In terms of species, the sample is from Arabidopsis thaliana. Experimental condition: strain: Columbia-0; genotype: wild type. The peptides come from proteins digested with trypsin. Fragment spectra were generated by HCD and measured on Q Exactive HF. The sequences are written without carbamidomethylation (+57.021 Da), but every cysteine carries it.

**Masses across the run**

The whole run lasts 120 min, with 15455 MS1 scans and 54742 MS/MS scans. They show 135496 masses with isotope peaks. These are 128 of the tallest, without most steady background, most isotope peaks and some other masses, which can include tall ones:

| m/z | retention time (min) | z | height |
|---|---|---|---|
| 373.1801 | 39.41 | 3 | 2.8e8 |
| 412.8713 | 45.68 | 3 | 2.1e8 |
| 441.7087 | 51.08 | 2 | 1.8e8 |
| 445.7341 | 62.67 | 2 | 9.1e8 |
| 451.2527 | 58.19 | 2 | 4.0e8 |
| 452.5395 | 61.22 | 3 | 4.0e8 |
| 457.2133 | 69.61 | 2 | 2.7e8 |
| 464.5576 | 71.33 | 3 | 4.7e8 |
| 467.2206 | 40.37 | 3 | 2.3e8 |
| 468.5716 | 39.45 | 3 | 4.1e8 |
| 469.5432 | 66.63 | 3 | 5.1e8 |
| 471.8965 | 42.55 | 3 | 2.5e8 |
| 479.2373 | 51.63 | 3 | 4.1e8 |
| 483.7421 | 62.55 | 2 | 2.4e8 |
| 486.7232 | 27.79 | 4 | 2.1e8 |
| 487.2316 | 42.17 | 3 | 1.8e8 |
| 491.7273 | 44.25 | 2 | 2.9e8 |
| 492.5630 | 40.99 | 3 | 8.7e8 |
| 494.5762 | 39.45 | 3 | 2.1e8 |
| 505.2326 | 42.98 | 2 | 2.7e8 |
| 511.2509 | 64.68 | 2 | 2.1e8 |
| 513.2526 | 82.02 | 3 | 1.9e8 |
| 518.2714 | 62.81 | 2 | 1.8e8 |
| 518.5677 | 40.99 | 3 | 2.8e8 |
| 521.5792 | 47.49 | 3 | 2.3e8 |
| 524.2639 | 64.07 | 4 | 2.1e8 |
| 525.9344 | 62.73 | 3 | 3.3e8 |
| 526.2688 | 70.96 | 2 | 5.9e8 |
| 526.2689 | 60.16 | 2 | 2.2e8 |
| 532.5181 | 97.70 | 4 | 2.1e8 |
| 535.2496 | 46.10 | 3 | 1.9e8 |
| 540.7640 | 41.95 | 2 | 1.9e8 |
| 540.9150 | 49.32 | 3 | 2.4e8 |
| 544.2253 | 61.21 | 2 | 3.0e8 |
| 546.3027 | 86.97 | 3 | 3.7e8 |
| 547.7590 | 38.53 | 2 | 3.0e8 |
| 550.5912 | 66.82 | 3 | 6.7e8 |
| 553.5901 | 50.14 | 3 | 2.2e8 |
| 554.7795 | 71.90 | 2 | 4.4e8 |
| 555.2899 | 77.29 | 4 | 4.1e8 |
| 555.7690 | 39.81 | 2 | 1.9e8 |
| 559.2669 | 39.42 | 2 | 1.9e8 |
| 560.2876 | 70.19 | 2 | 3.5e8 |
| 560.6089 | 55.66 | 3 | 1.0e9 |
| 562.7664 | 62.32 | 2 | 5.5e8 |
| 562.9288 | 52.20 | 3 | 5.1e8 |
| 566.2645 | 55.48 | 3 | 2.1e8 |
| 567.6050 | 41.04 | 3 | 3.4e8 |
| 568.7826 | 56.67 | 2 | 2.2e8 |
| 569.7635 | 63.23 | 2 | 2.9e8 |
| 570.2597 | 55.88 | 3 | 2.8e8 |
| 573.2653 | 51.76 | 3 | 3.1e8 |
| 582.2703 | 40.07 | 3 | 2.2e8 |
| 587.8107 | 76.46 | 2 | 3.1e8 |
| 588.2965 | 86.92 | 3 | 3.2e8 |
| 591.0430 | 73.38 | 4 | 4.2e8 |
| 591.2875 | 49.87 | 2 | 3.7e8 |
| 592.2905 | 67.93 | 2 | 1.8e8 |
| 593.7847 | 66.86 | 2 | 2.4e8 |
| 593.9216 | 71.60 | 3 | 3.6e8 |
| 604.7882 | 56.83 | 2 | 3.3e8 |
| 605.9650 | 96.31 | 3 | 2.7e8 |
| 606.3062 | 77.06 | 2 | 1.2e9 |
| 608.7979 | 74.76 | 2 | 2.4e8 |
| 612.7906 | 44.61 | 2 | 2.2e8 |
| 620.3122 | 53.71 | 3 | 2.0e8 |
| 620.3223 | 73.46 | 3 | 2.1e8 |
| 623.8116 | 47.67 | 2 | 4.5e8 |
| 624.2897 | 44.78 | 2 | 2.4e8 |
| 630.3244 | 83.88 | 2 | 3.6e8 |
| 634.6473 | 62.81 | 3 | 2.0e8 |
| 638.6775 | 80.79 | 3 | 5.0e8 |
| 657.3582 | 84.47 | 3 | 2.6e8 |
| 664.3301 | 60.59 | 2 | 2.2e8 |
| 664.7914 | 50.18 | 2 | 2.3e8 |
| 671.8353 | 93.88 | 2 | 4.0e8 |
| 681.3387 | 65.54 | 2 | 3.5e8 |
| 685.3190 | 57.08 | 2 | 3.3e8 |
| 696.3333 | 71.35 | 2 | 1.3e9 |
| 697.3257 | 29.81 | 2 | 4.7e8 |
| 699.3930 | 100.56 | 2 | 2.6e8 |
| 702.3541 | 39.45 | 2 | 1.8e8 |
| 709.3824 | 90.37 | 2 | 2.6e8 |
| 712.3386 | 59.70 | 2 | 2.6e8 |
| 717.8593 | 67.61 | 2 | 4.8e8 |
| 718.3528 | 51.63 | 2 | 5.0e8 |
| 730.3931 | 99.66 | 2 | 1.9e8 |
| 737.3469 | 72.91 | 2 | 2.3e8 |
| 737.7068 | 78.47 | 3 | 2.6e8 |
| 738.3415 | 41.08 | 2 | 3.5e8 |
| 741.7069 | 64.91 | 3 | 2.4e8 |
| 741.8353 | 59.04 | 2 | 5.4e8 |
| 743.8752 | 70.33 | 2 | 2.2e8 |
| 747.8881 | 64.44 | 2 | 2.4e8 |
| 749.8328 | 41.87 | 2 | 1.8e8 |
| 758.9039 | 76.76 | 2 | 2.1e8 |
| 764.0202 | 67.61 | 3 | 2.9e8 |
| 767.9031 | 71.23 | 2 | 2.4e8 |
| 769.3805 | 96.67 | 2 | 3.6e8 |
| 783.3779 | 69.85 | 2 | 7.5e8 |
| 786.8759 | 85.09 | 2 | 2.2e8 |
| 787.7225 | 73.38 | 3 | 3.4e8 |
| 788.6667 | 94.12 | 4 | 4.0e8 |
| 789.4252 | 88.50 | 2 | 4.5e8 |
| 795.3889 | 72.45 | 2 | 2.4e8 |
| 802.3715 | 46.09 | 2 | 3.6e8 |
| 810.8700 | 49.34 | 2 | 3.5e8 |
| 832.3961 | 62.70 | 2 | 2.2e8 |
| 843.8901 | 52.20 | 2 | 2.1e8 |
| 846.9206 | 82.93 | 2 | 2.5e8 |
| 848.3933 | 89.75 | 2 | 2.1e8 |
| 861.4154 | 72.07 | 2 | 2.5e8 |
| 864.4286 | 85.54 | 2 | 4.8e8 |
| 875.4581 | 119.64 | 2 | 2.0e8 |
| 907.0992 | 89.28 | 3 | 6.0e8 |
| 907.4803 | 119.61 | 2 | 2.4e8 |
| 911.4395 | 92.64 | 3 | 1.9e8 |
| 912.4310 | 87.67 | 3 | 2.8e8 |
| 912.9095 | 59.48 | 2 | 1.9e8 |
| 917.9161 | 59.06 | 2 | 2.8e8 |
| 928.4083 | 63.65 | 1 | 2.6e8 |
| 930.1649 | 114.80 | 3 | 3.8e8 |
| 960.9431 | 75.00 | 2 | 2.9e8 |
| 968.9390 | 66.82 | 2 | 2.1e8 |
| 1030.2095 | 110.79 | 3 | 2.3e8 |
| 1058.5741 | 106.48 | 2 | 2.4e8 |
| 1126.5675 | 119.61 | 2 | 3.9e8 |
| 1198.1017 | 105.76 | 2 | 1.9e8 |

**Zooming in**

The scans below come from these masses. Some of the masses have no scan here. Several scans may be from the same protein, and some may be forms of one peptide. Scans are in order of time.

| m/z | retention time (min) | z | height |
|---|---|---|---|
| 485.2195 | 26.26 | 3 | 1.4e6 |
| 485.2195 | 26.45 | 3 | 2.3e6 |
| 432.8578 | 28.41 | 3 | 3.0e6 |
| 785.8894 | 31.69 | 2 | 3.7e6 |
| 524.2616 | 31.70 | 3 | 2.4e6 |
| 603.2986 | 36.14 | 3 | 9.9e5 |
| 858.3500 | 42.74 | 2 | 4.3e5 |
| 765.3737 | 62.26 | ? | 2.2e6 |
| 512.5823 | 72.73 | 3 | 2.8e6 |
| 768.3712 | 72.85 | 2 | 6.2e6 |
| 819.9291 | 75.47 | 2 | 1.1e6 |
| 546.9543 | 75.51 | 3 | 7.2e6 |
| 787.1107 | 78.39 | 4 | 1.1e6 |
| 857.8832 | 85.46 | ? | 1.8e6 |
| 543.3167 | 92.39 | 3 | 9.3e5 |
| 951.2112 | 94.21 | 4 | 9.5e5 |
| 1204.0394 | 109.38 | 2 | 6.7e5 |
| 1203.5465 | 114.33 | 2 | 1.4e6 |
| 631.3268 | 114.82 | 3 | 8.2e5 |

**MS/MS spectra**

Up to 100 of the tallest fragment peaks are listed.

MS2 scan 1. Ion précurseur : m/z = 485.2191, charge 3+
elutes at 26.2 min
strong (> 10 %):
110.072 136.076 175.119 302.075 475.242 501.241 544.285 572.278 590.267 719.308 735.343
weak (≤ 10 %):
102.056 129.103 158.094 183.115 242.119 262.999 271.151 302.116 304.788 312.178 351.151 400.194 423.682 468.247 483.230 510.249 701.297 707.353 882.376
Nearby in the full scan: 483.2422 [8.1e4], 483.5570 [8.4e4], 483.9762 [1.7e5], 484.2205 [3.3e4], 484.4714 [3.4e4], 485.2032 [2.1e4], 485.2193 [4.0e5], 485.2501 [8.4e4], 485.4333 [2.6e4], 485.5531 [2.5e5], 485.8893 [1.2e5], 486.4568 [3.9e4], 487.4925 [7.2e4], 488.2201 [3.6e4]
Peak labels: 175.119 = y1 | 312.178 = y2 | 475.242 = y3 | 590.267 = y4 | 719.308 = y5 | 882.376 = y6 | 271.151 = b2 | 400.194 = b3 | 501.241 = b4 | 572.278 = b5 | 735.343 = b6 | 158.094 = y1-NH3 | 701.297 = y5-H2O | 351.151 = y5-H2O++ | 483.230 = b4-H2O | 242.119 = b4-H2O++ | 544.285 = a5 | 102.056 = imm E | 110.072 = imm H | 136.076 = imm Y
Best candidate: RNETAYEN[Deamidated]YHR - 0.99
Source protein: Pyruvate decarboxylase 1 (PDC1, O82647)

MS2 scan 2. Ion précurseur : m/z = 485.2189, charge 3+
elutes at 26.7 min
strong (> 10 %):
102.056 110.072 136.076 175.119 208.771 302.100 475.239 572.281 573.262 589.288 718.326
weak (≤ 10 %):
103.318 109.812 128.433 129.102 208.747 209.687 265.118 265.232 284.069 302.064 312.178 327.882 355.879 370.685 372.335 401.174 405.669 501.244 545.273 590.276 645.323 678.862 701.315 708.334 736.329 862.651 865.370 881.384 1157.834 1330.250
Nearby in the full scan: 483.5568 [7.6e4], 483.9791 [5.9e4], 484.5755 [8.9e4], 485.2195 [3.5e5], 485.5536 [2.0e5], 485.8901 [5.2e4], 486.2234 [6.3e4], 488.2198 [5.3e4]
The same precursor as scan 1. A modification may sit on another residue here, which would move the fragments between the two sites. Shared peaks include that scan's y1, y2 and y3.
Peak labels: 175.119 = y1 | 312.178 = y2 | 475.239 = y3 | 589.288 = y4 | 718.326 = y5 | 881.384 = y6 | 401.174 = b3 | 573.262 = b5 | 736.329 = b6 | 865.370 = b7 | 708.334 = a6 | 102.056 = imm E | 110.072 = imm H | 136.076 = imm Y
Best candidate: RN[Deamidated]ETAYENYHR - 0.95
Source protein: Pyruvate decarboxylase 1 (PDC1, O82647)

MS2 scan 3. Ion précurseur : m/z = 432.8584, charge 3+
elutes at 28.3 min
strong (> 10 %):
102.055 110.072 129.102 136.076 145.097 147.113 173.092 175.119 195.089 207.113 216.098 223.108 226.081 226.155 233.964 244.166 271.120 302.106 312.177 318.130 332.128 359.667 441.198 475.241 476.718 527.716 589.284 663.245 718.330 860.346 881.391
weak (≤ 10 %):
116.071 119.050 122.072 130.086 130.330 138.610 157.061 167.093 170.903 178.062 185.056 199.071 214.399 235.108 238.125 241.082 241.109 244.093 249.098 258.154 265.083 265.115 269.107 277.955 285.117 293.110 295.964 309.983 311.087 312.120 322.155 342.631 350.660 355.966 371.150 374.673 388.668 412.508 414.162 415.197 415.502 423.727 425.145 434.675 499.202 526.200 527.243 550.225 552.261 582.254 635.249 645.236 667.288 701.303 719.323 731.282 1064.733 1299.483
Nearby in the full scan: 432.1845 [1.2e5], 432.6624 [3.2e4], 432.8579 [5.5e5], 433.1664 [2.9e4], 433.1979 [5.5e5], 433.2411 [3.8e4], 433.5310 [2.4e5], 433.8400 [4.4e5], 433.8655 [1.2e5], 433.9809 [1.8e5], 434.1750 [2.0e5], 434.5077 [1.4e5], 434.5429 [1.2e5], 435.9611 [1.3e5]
Against scan 2, the neutral mass is about 157.08 Da lighter. The peaks in common include that scan's y1, y2, y3, y4, y5 and y6. Moved by the same mass: that scan's b3 to 244.093 (b2 here).
Peak labels: 175.119 = y1 | 312.177 = y2 | 475.241 = y3 | 238.125 = y3++ | 589.284 = y4 | 718.330 = y5 | 359.667 = y5++ | 881.391 = y6 | 441.198 = y6++ | 476.718 = y7++ | 527.243 = y8++ | 244.093 = b2 | 701.303 = y5-NH3 | 350.660 = y5-H2O++ | 226.081 = b2-H2O | 216.098 = a2 | 102.055 = imm E | 110.072 = imm H | 136.076 = imm Y
Best candidate: NETAYENYHR - 0.99
Source protein: Pyruvate decarboxylase 1 (PDC1, O82647)

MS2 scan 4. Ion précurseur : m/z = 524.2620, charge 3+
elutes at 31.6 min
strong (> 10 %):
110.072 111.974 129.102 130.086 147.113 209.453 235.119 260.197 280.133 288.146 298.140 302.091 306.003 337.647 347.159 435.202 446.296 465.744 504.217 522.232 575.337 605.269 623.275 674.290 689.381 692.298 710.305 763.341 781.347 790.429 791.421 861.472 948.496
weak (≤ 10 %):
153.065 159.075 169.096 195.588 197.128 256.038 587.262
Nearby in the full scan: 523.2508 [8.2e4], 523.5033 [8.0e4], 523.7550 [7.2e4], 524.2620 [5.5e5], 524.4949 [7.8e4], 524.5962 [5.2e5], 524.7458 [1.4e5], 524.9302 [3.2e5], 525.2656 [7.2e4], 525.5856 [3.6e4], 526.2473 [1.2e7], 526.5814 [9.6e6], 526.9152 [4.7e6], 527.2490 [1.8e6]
Peak labels: 147.113 = y1 | 260.197 = y2 | 446.296 = y4 | 575.337 = y5 | 689.381 = y6 | 790.429 = y7 | 861.472 = y8 | 948.496 = y9 | 235.119 = b2 | 435.202 = b4 | 522.232 = b5 | 623.275 = b6 | 710.305 = b7 | 781.347 = b8 | 129.102 = y1-H2O | 130.086 = y1-NH3 | 465.744 = y9-H2O++ | 288.146 = b3-H2O | 504.217 = b5-H2O | 605.269 = b6-H2O | 692.298 = b7-H2O | 763.341 = b8-H2O | 159.075 = int. SA | 169.096 = int. PA | 298.140 = int. PAE | 110.072 = imm H
Best candidate: HPAESTSATNESVLK - 0.99
Source protein: Pyruvate kinase (At2g36580, Q9SJQ0)

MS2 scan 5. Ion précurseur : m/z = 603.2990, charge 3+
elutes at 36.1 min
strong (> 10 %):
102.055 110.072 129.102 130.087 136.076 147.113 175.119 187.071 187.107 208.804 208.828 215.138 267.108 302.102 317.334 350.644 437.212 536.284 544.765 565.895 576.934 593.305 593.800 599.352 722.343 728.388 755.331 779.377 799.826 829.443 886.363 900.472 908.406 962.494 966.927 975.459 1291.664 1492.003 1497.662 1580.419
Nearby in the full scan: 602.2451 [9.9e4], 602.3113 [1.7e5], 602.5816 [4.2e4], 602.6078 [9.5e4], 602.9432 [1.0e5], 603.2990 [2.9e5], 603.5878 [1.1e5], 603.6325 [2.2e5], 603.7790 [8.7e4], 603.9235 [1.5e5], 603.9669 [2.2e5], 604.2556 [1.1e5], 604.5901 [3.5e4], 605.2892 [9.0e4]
Peak labels: 147.113 = y1 | 599.352 = y5 | 728.388 = y6 | 829.443 = y7 | 900.472 = y8 | 267.108 = b2 | 437.212 = b4 | 536.284 = b5 | 593.305 = b6 | 722.343 = b7 | 779.377 = b8 | 908.406 = b9 | 129.102 = y1-H2O | 130.087 = y1-NH3 | 187.071 = int. GE | 102.055 = imm E | 110.072 = imm H
Best candidate: HEVAVGEGEATETTHIK - 0.99
Source protein: Protein trichome birefringence-like 16 (TBL16, F4K5L5)

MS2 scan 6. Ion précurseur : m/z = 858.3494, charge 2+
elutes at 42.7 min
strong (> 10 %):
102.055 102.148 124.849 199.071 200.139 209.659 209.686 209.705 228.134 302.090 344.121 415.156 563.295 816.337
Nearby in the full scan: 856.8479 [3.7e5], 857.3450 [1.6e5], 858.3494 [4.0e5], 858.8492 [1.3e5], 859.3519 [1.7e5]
Peak labels: 102.055 = imm E
Best candidate: TFFQCNGFEYCSR - 0.40
Source protein: Cysteine/Histidine-rich C1 domain family protein (F3A4.90, Q9SN17), if the peptide is right

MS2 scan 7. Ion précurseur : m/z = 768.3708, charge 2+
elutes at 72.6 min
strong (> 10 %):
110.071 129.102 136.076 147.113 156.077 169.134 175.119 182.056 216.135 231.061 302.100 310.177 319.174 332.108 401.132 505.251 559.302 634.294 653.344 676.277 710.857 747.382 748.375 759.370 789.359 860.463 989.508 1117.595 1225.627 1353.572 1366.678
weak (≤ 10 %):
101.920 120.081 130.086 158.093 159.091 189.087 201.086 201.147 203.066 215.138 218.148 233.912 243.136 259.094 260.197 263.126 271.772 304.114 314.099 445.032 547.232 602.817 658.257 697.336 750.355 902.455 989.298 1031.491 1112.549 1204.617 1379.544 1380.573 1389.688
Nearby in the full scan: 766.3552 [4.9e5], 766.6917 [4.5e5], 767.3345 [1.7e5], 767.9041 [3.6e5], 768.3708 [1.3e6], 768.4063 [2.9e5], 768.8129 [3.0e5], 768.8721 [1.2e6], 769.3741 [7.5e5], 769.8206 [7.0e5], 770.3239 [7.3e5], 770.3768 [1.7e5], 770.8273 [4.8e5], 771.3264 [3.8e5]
Peak labels: 175.119 = y1 | 319.174 = y3 | 505.251 = y4 | 634.294 = y5 | 747.382 = y6 | 860.463 = y7 | 989.508 = y8 | 1117.595 = y9 | 559.302 = y9++ | 1204.617 = y10 | 602.817 = y10++ | 653.344 = y11++ | 710.857 = y12++ | 231.061 = b2 | 332.108 = b3 | 547.232 = b5 | 676.277 = b6 | 789.359 = b7 | 902.455 = b8 | 1031.491 = b9 | 158.093 = y1-NH3 | 314.099 = b3-H2O | 401.132 = b4-H2O | 658.257 = b6-H2O | 203.066 = a2 | 304.114 = a3 | 759.370 = parent-H2O++ | 189.087 = int. TS | 215.138 = int. EL-CO | 216.135 = int. SK | 243.136 = int. EL | 159.091 = imm W
Best candidate: DDTSKELLEWGSR - 0.99
Source protein: Pyruvate decarboxylase 1 (PDC1, O82647) (or a close relative)

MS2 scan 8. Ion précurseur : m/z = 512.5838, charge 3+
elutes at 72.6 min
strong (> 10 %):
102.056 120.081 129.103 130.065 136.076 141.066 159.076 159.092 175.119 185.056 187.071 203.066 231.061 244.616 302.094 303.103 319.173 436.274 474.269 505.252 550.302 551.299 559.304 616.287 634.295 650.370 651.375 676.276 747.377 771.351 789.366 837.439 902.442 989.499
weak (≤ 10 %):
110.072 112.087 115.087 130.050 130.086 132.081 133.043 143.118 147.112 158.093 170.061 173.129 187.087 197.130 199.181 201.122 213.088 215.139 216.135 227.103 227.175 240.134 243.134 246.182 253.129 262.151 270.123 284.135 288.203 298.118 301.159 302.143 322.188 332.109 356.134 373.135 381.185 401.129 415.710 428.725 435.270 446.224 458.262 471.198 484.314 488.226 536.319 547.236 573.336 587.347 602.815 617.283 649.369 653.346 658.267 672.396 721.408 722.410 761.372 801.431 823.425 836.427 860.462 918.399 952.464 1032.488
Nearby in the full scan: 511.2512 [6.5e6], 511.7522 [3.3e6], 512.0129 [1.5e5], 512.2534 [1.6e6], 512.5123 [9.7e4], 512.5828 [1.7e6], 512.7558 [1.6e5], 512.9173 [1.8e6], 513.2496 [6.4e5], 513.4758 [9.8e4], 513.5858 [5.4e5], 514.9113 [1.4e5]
Same neutral mass as scan 7, at another charge and at about the same time. The peaks in common include that scan's y4, y5, y6, y7, y8, y9++, y10++ and y11++.
Peak labels: 175.119 = y1 | 262.151 = y2 | 319.173 = y3 | 505.252 = y4 | 253.129 = y4++ | 634.295 = y5 | 747.377 = y6 | 860.462 = y7 | 989.499 = y8 | 559.304 = y9++ | 602.815 = y10++ | 653.346 = y11++ | 231.061 = b2 | 332.109 = b3 | 547.236 = b5 | 676.276 = b6 | 789.366 = b7 | 902.442 = b8 | 158.093 = y1-NH3 | 301.159 = y3-H2O | 302.143 = y3-NH3 | 488.226 = y4-NH3 | 244.616 = y4-NH3++ | 616.287 = y5-H2O | 550.302 = y9-H2O++ | 401.129 = b4-H2O | 658.267 = b6-H2O | 771.351 = b7-H2O | 203.066 = a2 | 761.372 = a7 | 199.181 = int. LL-CO | 215.139 = int. EL-CO | 216.135 = int. SK | 227.175 = int. LL | 243.134 = int. EL | 446.224 = int. TSKE | 458.262 = int. SKEL | 484.314 = int. KELL | 102.056 = imm E | 112.087 = imm R-NH3 | 159.092 = imm W
Best candidate: DDTSKELLEWGSR - 0.99
Source protein: Pyruvate decarboxylase 1 (PDC1, O82647) (or a close relative)

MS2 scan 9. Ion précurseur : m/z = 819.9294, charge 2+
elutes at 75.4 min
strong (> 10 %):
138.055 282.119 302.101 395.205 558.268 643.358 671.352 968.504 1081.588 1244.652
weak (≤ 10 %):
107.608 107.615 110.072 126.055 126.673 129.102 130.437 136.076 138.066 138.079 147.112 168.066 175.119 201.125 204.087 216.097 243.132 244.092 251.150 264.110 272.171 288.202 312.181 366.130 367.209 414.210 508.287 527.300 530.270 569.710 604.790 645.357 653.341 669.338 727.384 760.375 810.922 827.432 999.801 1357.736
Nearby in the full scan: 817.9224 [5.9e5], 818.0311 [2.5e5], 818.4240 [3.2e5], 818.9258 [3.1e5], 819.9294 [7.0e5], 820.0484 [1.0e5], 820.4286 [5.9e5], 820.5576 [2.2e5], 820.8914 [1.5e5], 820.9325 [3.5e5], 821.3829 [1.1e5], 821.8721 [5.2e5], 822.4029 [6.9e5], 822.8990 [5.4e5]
Peak labels: 175.119 = y1 | 288.202 = y2 | 645.357 = y5 | 968.504 = y8 | 1081.588 = y9 | 1244.652 = y10 | 1357.736 = y11 | 282.119 = b3 | 395.205 = b4 | 558.268 = b5 | 671.352 = b6 | 264.110 = b3-H2O | 653.341 = b6-H2O | 367.209 = a4 | 530.270 = a5 | 643.358 = a6 | 810.922 = parent-H2O++ | 243.132 = int. EI | 251.150 = int. HL | 414.210 = int. HLY | 527.300 = int. HLYI | 110.072 = imm H | 136.076 = imm Y
Best candidate: SGHLYIPPEVEEIR - 0.99
Source protein: Ureidoglycolate hydrolase (At2g35810, A0A654EZ82)

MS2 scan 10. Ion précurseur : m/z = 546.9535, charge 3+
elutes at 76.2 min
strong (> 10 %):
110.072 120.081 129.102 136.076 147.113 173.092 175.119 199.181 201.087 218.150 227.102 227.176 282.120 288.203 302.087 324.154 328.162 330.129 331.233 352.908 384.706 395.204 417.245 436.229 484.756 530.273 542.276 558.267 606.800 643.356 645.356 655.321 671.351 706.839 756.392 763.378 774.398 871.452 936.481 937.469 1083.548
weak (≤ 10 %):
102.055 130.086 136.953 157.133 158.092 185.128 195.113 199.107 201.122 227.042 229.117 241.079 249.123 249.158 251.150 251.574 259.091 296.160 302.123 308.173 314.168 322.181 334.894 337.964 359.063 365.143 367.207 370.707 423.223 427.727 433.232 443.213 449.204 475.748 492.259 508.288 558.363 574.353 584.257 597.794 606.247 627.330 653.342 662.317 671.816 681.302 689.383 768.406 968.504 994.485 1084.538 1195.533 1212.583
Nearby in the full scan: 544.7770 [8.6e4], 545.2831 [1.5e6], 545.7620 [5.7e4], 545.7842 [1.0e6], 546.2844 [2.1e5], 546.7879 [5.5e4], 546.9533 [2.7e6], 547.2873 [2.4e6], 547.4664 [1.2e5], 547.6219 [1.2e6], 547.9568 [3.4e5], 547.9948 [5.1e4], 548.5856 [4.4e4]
Same neutral mass as scan 9, in a different charge state. Recurring here: that scan's b3, b4, b5, b6, y1, y2, y5 and y8.
Peak labels: 175.119 = y1 | 288.203 = y2 | 417.245 = y3 | 645.356 = y5 | 774.398 = y6 | 871.452 = y7 | 436.229 = y7++ | 968.504 = y8 | 484.756 = y8++ | 282.120 = b3 | 395.204 = b4 | 558.267 = b5 | 671.351 = b6 | 768.406 = b7 | 384.706 = b7++ | 433.232 = b8++ | 158.092 = y1-NH3 | 756.392 = y6-H2O | 475.748 = y8-H2O++ | 653.342 = b6-H2O | 367.207 = a4 | 530.273 = a5 | 643.356 = a6 | 195.113 = int. PP | 199.107 = int. PE-CO | 201.122 = int. EV-CO | 227.102 = int. PE | 229.117 = int. EV | 241.079 = int. EE-H2O | 251.150 = int. HL | 259.091 = int. EE | 308.173 = int. GHL | 324.154 = int. PPE | 423.223 = int. PPEV | 584.257 = int. PEVEE | 102.055 = imm E | 110.072 = imm H | 136.076 = imm Y
Best candidate: SGHLYIPPEVEEIR - 0.99
Source protein: Ureidoglycolate hydrolase (At2g35810, A0A654EZ82)

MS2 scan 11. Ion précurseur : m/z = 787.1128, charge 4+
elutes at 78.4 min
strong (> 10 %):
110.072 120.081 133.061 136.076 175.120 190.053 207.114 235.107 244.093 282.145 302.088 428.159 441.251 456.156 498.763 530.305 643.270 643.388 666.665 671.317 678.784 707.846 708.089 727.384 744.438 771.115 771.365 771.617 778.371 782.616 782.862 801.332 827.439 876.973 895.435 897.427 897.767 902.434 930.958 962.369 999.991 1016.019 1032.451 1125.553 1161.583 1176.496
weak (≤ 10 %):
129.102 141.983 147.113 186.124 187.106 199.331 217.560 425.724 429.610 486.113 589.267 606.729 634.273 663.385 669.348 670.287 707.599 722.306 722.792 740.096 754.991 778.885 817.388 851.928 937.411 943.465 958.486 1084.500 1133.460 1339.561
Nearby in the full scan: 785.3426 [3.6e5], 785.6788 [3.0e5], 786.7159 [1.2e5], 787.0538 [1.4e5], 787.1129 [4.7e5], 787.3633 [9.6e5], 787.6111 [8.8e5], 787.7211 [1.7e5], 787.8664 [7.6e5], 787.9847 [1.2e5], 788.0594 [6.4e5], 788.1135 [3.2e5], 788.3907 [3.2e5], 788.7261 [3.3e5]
Peak labels: 175.120 = y1 | 530.305 = y5 | 643.388 = y6 | 744.438 = y7 | 441.251 = y8++ | 498.763 = y9++ | 1125.553 = y10 | 671.317 = y12++ | 851.928 = y15++ | 895.435 = y16++ | 930.958 = y17++ | 666.665 = y18+++ | 897.427 = y25+++ | 190.053 = b1 | 456.156 = b3 | 962.369 = b8 | 643.270 = b11++ | 678.784 = b12++ | 722.306 = b13++ | 801.332 = b21+++ | 634.273 = b11-H2O++ | 1339.561 = b12-NH3 | 937.411 = b17-H2O++ | 428.159 = a3 | 771.115 = parent-CH4SO++++ | 782.616 = parent-H2O++++ | 782.862 = parent-NH3++++ | 187.106 = int. VS | 207.114 = int. SF-CO | 235.107 = int. SF | 110.072 = imm H | 120.081 = imm F | 771.365 = parent-CH4SO++++ isotope | 771.617 = parent-CH4SO++++ 2nd isotope | 897.767 = y25+++ isotope
Best candidate: [Acetyl]-M[Oxidation]EHGSFTNVSHASFTLSEEDHTLANAVR - 0.99
Source protein: hypothetical protein (AXX17_At2g25620, A0A178VLX5)

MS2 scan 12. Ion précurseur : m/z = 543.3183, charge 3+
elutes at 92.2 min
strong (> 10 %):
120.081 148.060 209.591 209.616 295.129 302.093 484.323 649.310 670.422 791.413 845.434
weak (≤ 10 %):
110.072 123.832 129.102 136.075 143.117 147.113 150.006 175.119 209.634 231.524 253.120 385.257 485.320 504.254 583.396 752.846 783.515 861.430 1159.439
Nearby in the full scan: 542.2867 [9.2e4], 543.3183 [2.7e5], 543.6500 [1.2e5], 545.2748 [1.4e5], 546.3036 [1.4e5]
Peak labels: 175.119 = y1 | 385.257 = y3 | 484.323 = y4 | 583.396 = y5 | 670.422 = y6 | 783.515 = y7 | 649.310 = b5 | 845.434 = b7 | 136.075 = imm Y
Best candidate: YRPTMPVLSVVIPR - 0.50; YRPTMPVISVVIPR - 0.50
Leucine and isoleucine cannot be told apart here.
Source protein: Pyruvate kinase (At2g36580, Q9SJQ0)

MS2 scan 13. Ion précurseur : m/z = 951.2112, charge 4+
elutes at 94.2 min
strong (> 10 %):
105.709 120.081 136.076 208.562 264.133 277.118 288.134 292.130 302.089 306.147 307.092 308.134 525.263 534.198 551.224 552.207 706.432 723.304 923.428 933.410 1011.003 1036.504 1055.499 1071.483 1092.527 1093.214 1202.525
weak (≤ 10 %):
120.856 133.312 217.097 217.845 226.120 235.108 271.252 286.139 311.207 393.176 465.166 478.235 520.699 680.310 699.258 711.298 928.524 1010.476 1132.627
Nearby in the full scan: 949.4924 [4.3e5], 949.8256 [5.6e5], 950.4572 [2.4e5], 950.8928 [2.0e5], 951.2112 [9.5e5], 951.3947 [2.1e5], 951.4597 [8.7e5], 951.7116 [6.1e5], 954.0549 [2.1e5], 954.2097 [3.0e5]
Peak labels: no ion series assigned
Best candidate: unknown

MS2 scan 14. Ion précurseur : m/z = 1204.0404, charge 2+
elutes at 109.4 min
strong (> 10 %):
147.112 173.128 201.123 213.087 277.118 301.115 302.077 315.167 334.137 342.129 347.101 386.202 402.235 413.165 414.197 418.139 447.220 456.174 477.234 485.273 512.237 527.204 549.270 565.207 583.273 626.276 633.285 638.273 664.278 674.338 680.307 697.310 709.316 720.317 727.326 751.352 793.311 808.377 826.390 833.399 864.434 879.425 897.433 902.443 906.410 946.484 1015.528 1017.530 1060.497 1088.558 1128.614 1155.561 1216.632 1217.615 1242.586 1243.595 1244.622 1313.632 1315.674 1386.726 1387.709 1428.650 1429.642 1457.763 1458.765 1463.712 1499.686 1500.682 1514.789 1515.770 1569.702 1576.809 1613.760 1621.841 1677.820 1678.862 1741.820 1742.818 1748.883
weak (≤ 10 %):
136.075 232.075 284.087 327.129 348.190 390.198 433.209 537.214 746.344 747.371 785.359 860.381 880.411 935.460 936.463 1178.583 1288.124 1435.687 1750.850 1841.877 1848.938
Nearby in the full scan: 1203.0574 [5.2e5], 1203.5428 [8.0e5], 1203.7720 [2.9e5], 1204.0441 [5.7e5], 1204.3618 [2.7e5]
Peak labels: 147.112 = y1 | 402.235 = y4 | 549.270 = y5 | 680.307 = y6 | 751.352 = y7 | 864.434 = y8 | 935.460 = y9 | 1155.561 = y11 | 1242.586 = y12 | 1313.632 = y13 | 1428.650 = y14 | 1499.686 = y15 | 1741.820 = y17 | 232.075 = b2 | 347.101 = b3 | 418.139 = b4 | 565.207 = b5 | 664.278 = b6 | 793.311 = b7 | 906.410 = b8 | 201.123 = y2-NH3 | 485.273 = y5-CH4SO | 1178.583 = y12-CH4SO | 1435.687 = y15-CH4SO | 1677.820 = y17-CH4SO | 537.214 = a5 | 334.137 = int. DAF | 348.190 = int. YAL | 433.209 = int. DAFV | 447.220 = int. AFVE | 136.075 = imm Y | 936.463 = y9 isotope | 1243.595 = y12 isotope | 1429.642 = y14 isotope | 1500.682 = y15 isotope | 1742.818 = y17 isotope
Best candidate: ACDAFVELADASGYALAMM[Oxidation]PSAK via the M+2 peak - 0.98
Source protein: Pyruvate decarboxylase 1 (PDC1, O82647)

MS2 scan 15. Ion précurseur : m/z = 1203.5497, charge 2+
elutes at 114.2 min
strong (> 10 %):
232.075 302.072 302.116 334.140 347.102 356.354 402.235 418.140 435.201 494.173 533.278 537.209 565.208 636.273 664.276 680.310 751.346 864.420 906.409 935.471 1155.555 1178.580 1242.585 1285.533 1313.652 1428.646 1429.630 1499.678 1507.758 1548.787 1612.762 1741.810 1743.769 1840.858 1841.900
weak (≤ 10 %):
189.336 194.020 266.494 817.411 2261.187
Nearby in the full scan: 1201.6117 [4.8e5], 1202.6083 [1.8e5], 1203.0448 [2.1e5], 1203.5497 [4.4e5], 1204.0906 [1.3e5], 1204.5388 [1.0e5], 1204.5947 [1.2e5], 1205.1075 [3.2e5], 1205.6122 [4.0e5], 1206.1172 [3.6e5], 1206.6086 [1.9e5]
Peak labels: 402.235 = y4 | 533.278 = y5 | 680.310 = y6 | 751.346 = y7 | 935.471 = y9 | 1155.555 = y11 | 1242.585 = y12 | 1428.646 = y14 | 1499.678 = y15 | 1612.762 = y16 | 1741.810 = y17 | 232.075 = b2 | 347.102 = b3 | 418.140 = b4 | 565.208 = b5 | 664.276 = b6 | 906.409 = b8 | 1178.580 = y12-CH4SO | 537.209 = a5 | 334.140 = int. DAF | 494.173 = int. CDAF
Best candidate: ACDAFVELADASGYALAM[Oxidation]MPSAK via the M+1 peak - 0.98
Source protein: Pyruvate decarboxylase 1 (PDC1, O82647)

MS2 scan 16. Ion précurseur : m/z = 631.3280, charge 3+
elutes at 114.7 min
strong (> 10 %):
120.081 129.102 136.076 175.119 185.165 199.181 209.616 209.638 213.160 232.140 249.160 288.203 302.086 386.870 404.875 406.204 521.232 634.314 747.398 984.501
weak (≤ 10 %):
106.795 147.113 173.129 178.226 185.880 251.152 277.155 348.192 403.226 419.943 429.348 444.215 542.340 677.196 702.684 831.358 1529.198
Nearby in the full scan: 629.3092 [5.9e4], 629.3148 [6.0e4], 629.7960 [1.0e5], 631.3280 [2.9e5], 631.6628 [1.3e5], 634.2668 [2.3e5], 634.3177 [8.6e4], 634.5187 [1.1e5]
Peak labels: no ion series assigned
Best candidate: unidentified

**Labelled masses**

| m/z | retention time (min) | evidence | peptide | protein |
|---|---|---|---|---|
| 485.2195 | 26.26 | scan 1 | RNETAYEN[Deamidated]YHR | PDC1 |
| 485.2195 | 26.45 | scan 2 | RN[Deamidated]ETAYENYHR | PDC1 |
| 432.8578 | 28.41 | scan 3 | NETAYENYHR | PDC1 |
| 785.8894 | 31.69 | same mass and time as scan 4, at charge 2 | HPAESTSATNESVLK | Pyruvate kinase (Q9SJQ0) |
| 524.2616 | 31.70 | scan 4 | HPAESTSATNESVLK | Pyruvate kinase (Q9SJQ0) |
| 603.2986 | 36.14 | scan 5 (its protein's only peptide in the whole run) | HEVAVGEGEATETTHIK | TBL16 (rests on one peptide) |
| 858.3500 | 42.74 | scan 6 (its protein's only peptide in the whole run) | TFFQCNGFEYCSR (only a guess) | F3A4.90, if the peptide is right (rests on one peptide) |
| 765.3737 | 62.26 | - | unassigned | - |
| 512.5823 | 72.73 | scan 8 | DDTSKELLEWGSR | PDC1 (or a close relative) |
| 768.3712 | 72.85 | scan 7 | DDTSKELLEWGSR | PDC1 (or a close relative) |
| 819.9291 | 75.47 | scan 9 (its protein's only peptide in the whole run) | SGHLYIPPEVEEIR | Ureidoglycolate hydrolase (A0A654EZ82) (rests on one peptide) |
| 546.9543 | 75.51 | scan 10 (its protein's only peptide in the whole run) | SGHLYIPPEVEEIR | Ureidoglycolate hydrolase (A0A654EZ82) (rests on one peptide) |
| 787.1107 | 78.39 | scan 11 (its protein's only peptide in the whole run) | [Acetyl]-M[Oxidation]EHGSFTNVSHASFTLSEEDHTLANAVR | hypothetical protein (A0A178VLX5) (rests on one peptide) |
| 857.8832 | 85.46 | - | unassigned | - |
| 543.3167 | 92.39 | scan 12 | YRPTMPVLSVVIPR (I or L uncertain) | Pyruvate kinase (Q9SJQ0) |
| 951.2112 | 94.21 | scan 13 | unassigned | - |
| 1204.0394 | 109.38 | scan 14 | ACDAFVELADASGYALAMM[Oxidation]PSAK via the M+2 peak | PDC1 |
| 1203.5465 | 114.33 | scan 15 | ACDAFVELADASGYALAM[Oxidation]MPSAK via the M+1 peak | PDC1 |
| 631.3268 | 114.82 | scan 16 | unassigned | - |

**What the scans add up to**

- Scans 1, 2, 3, 7, 8, 14 and 15: 4 peptides of Pyruvate decarboxylase 1 (PDC1, O82647). These scans cover residues 269-291, 382-392 and 583-595 of its 607 residues. 1 of the peptides could also come from a close relative.
- Scans 4 and 12: 2 peptides of Pyruvate kinase (At2g36580, Q9SJQ0). These scans cover residues 429-442 and 476-490 of its 527 residues.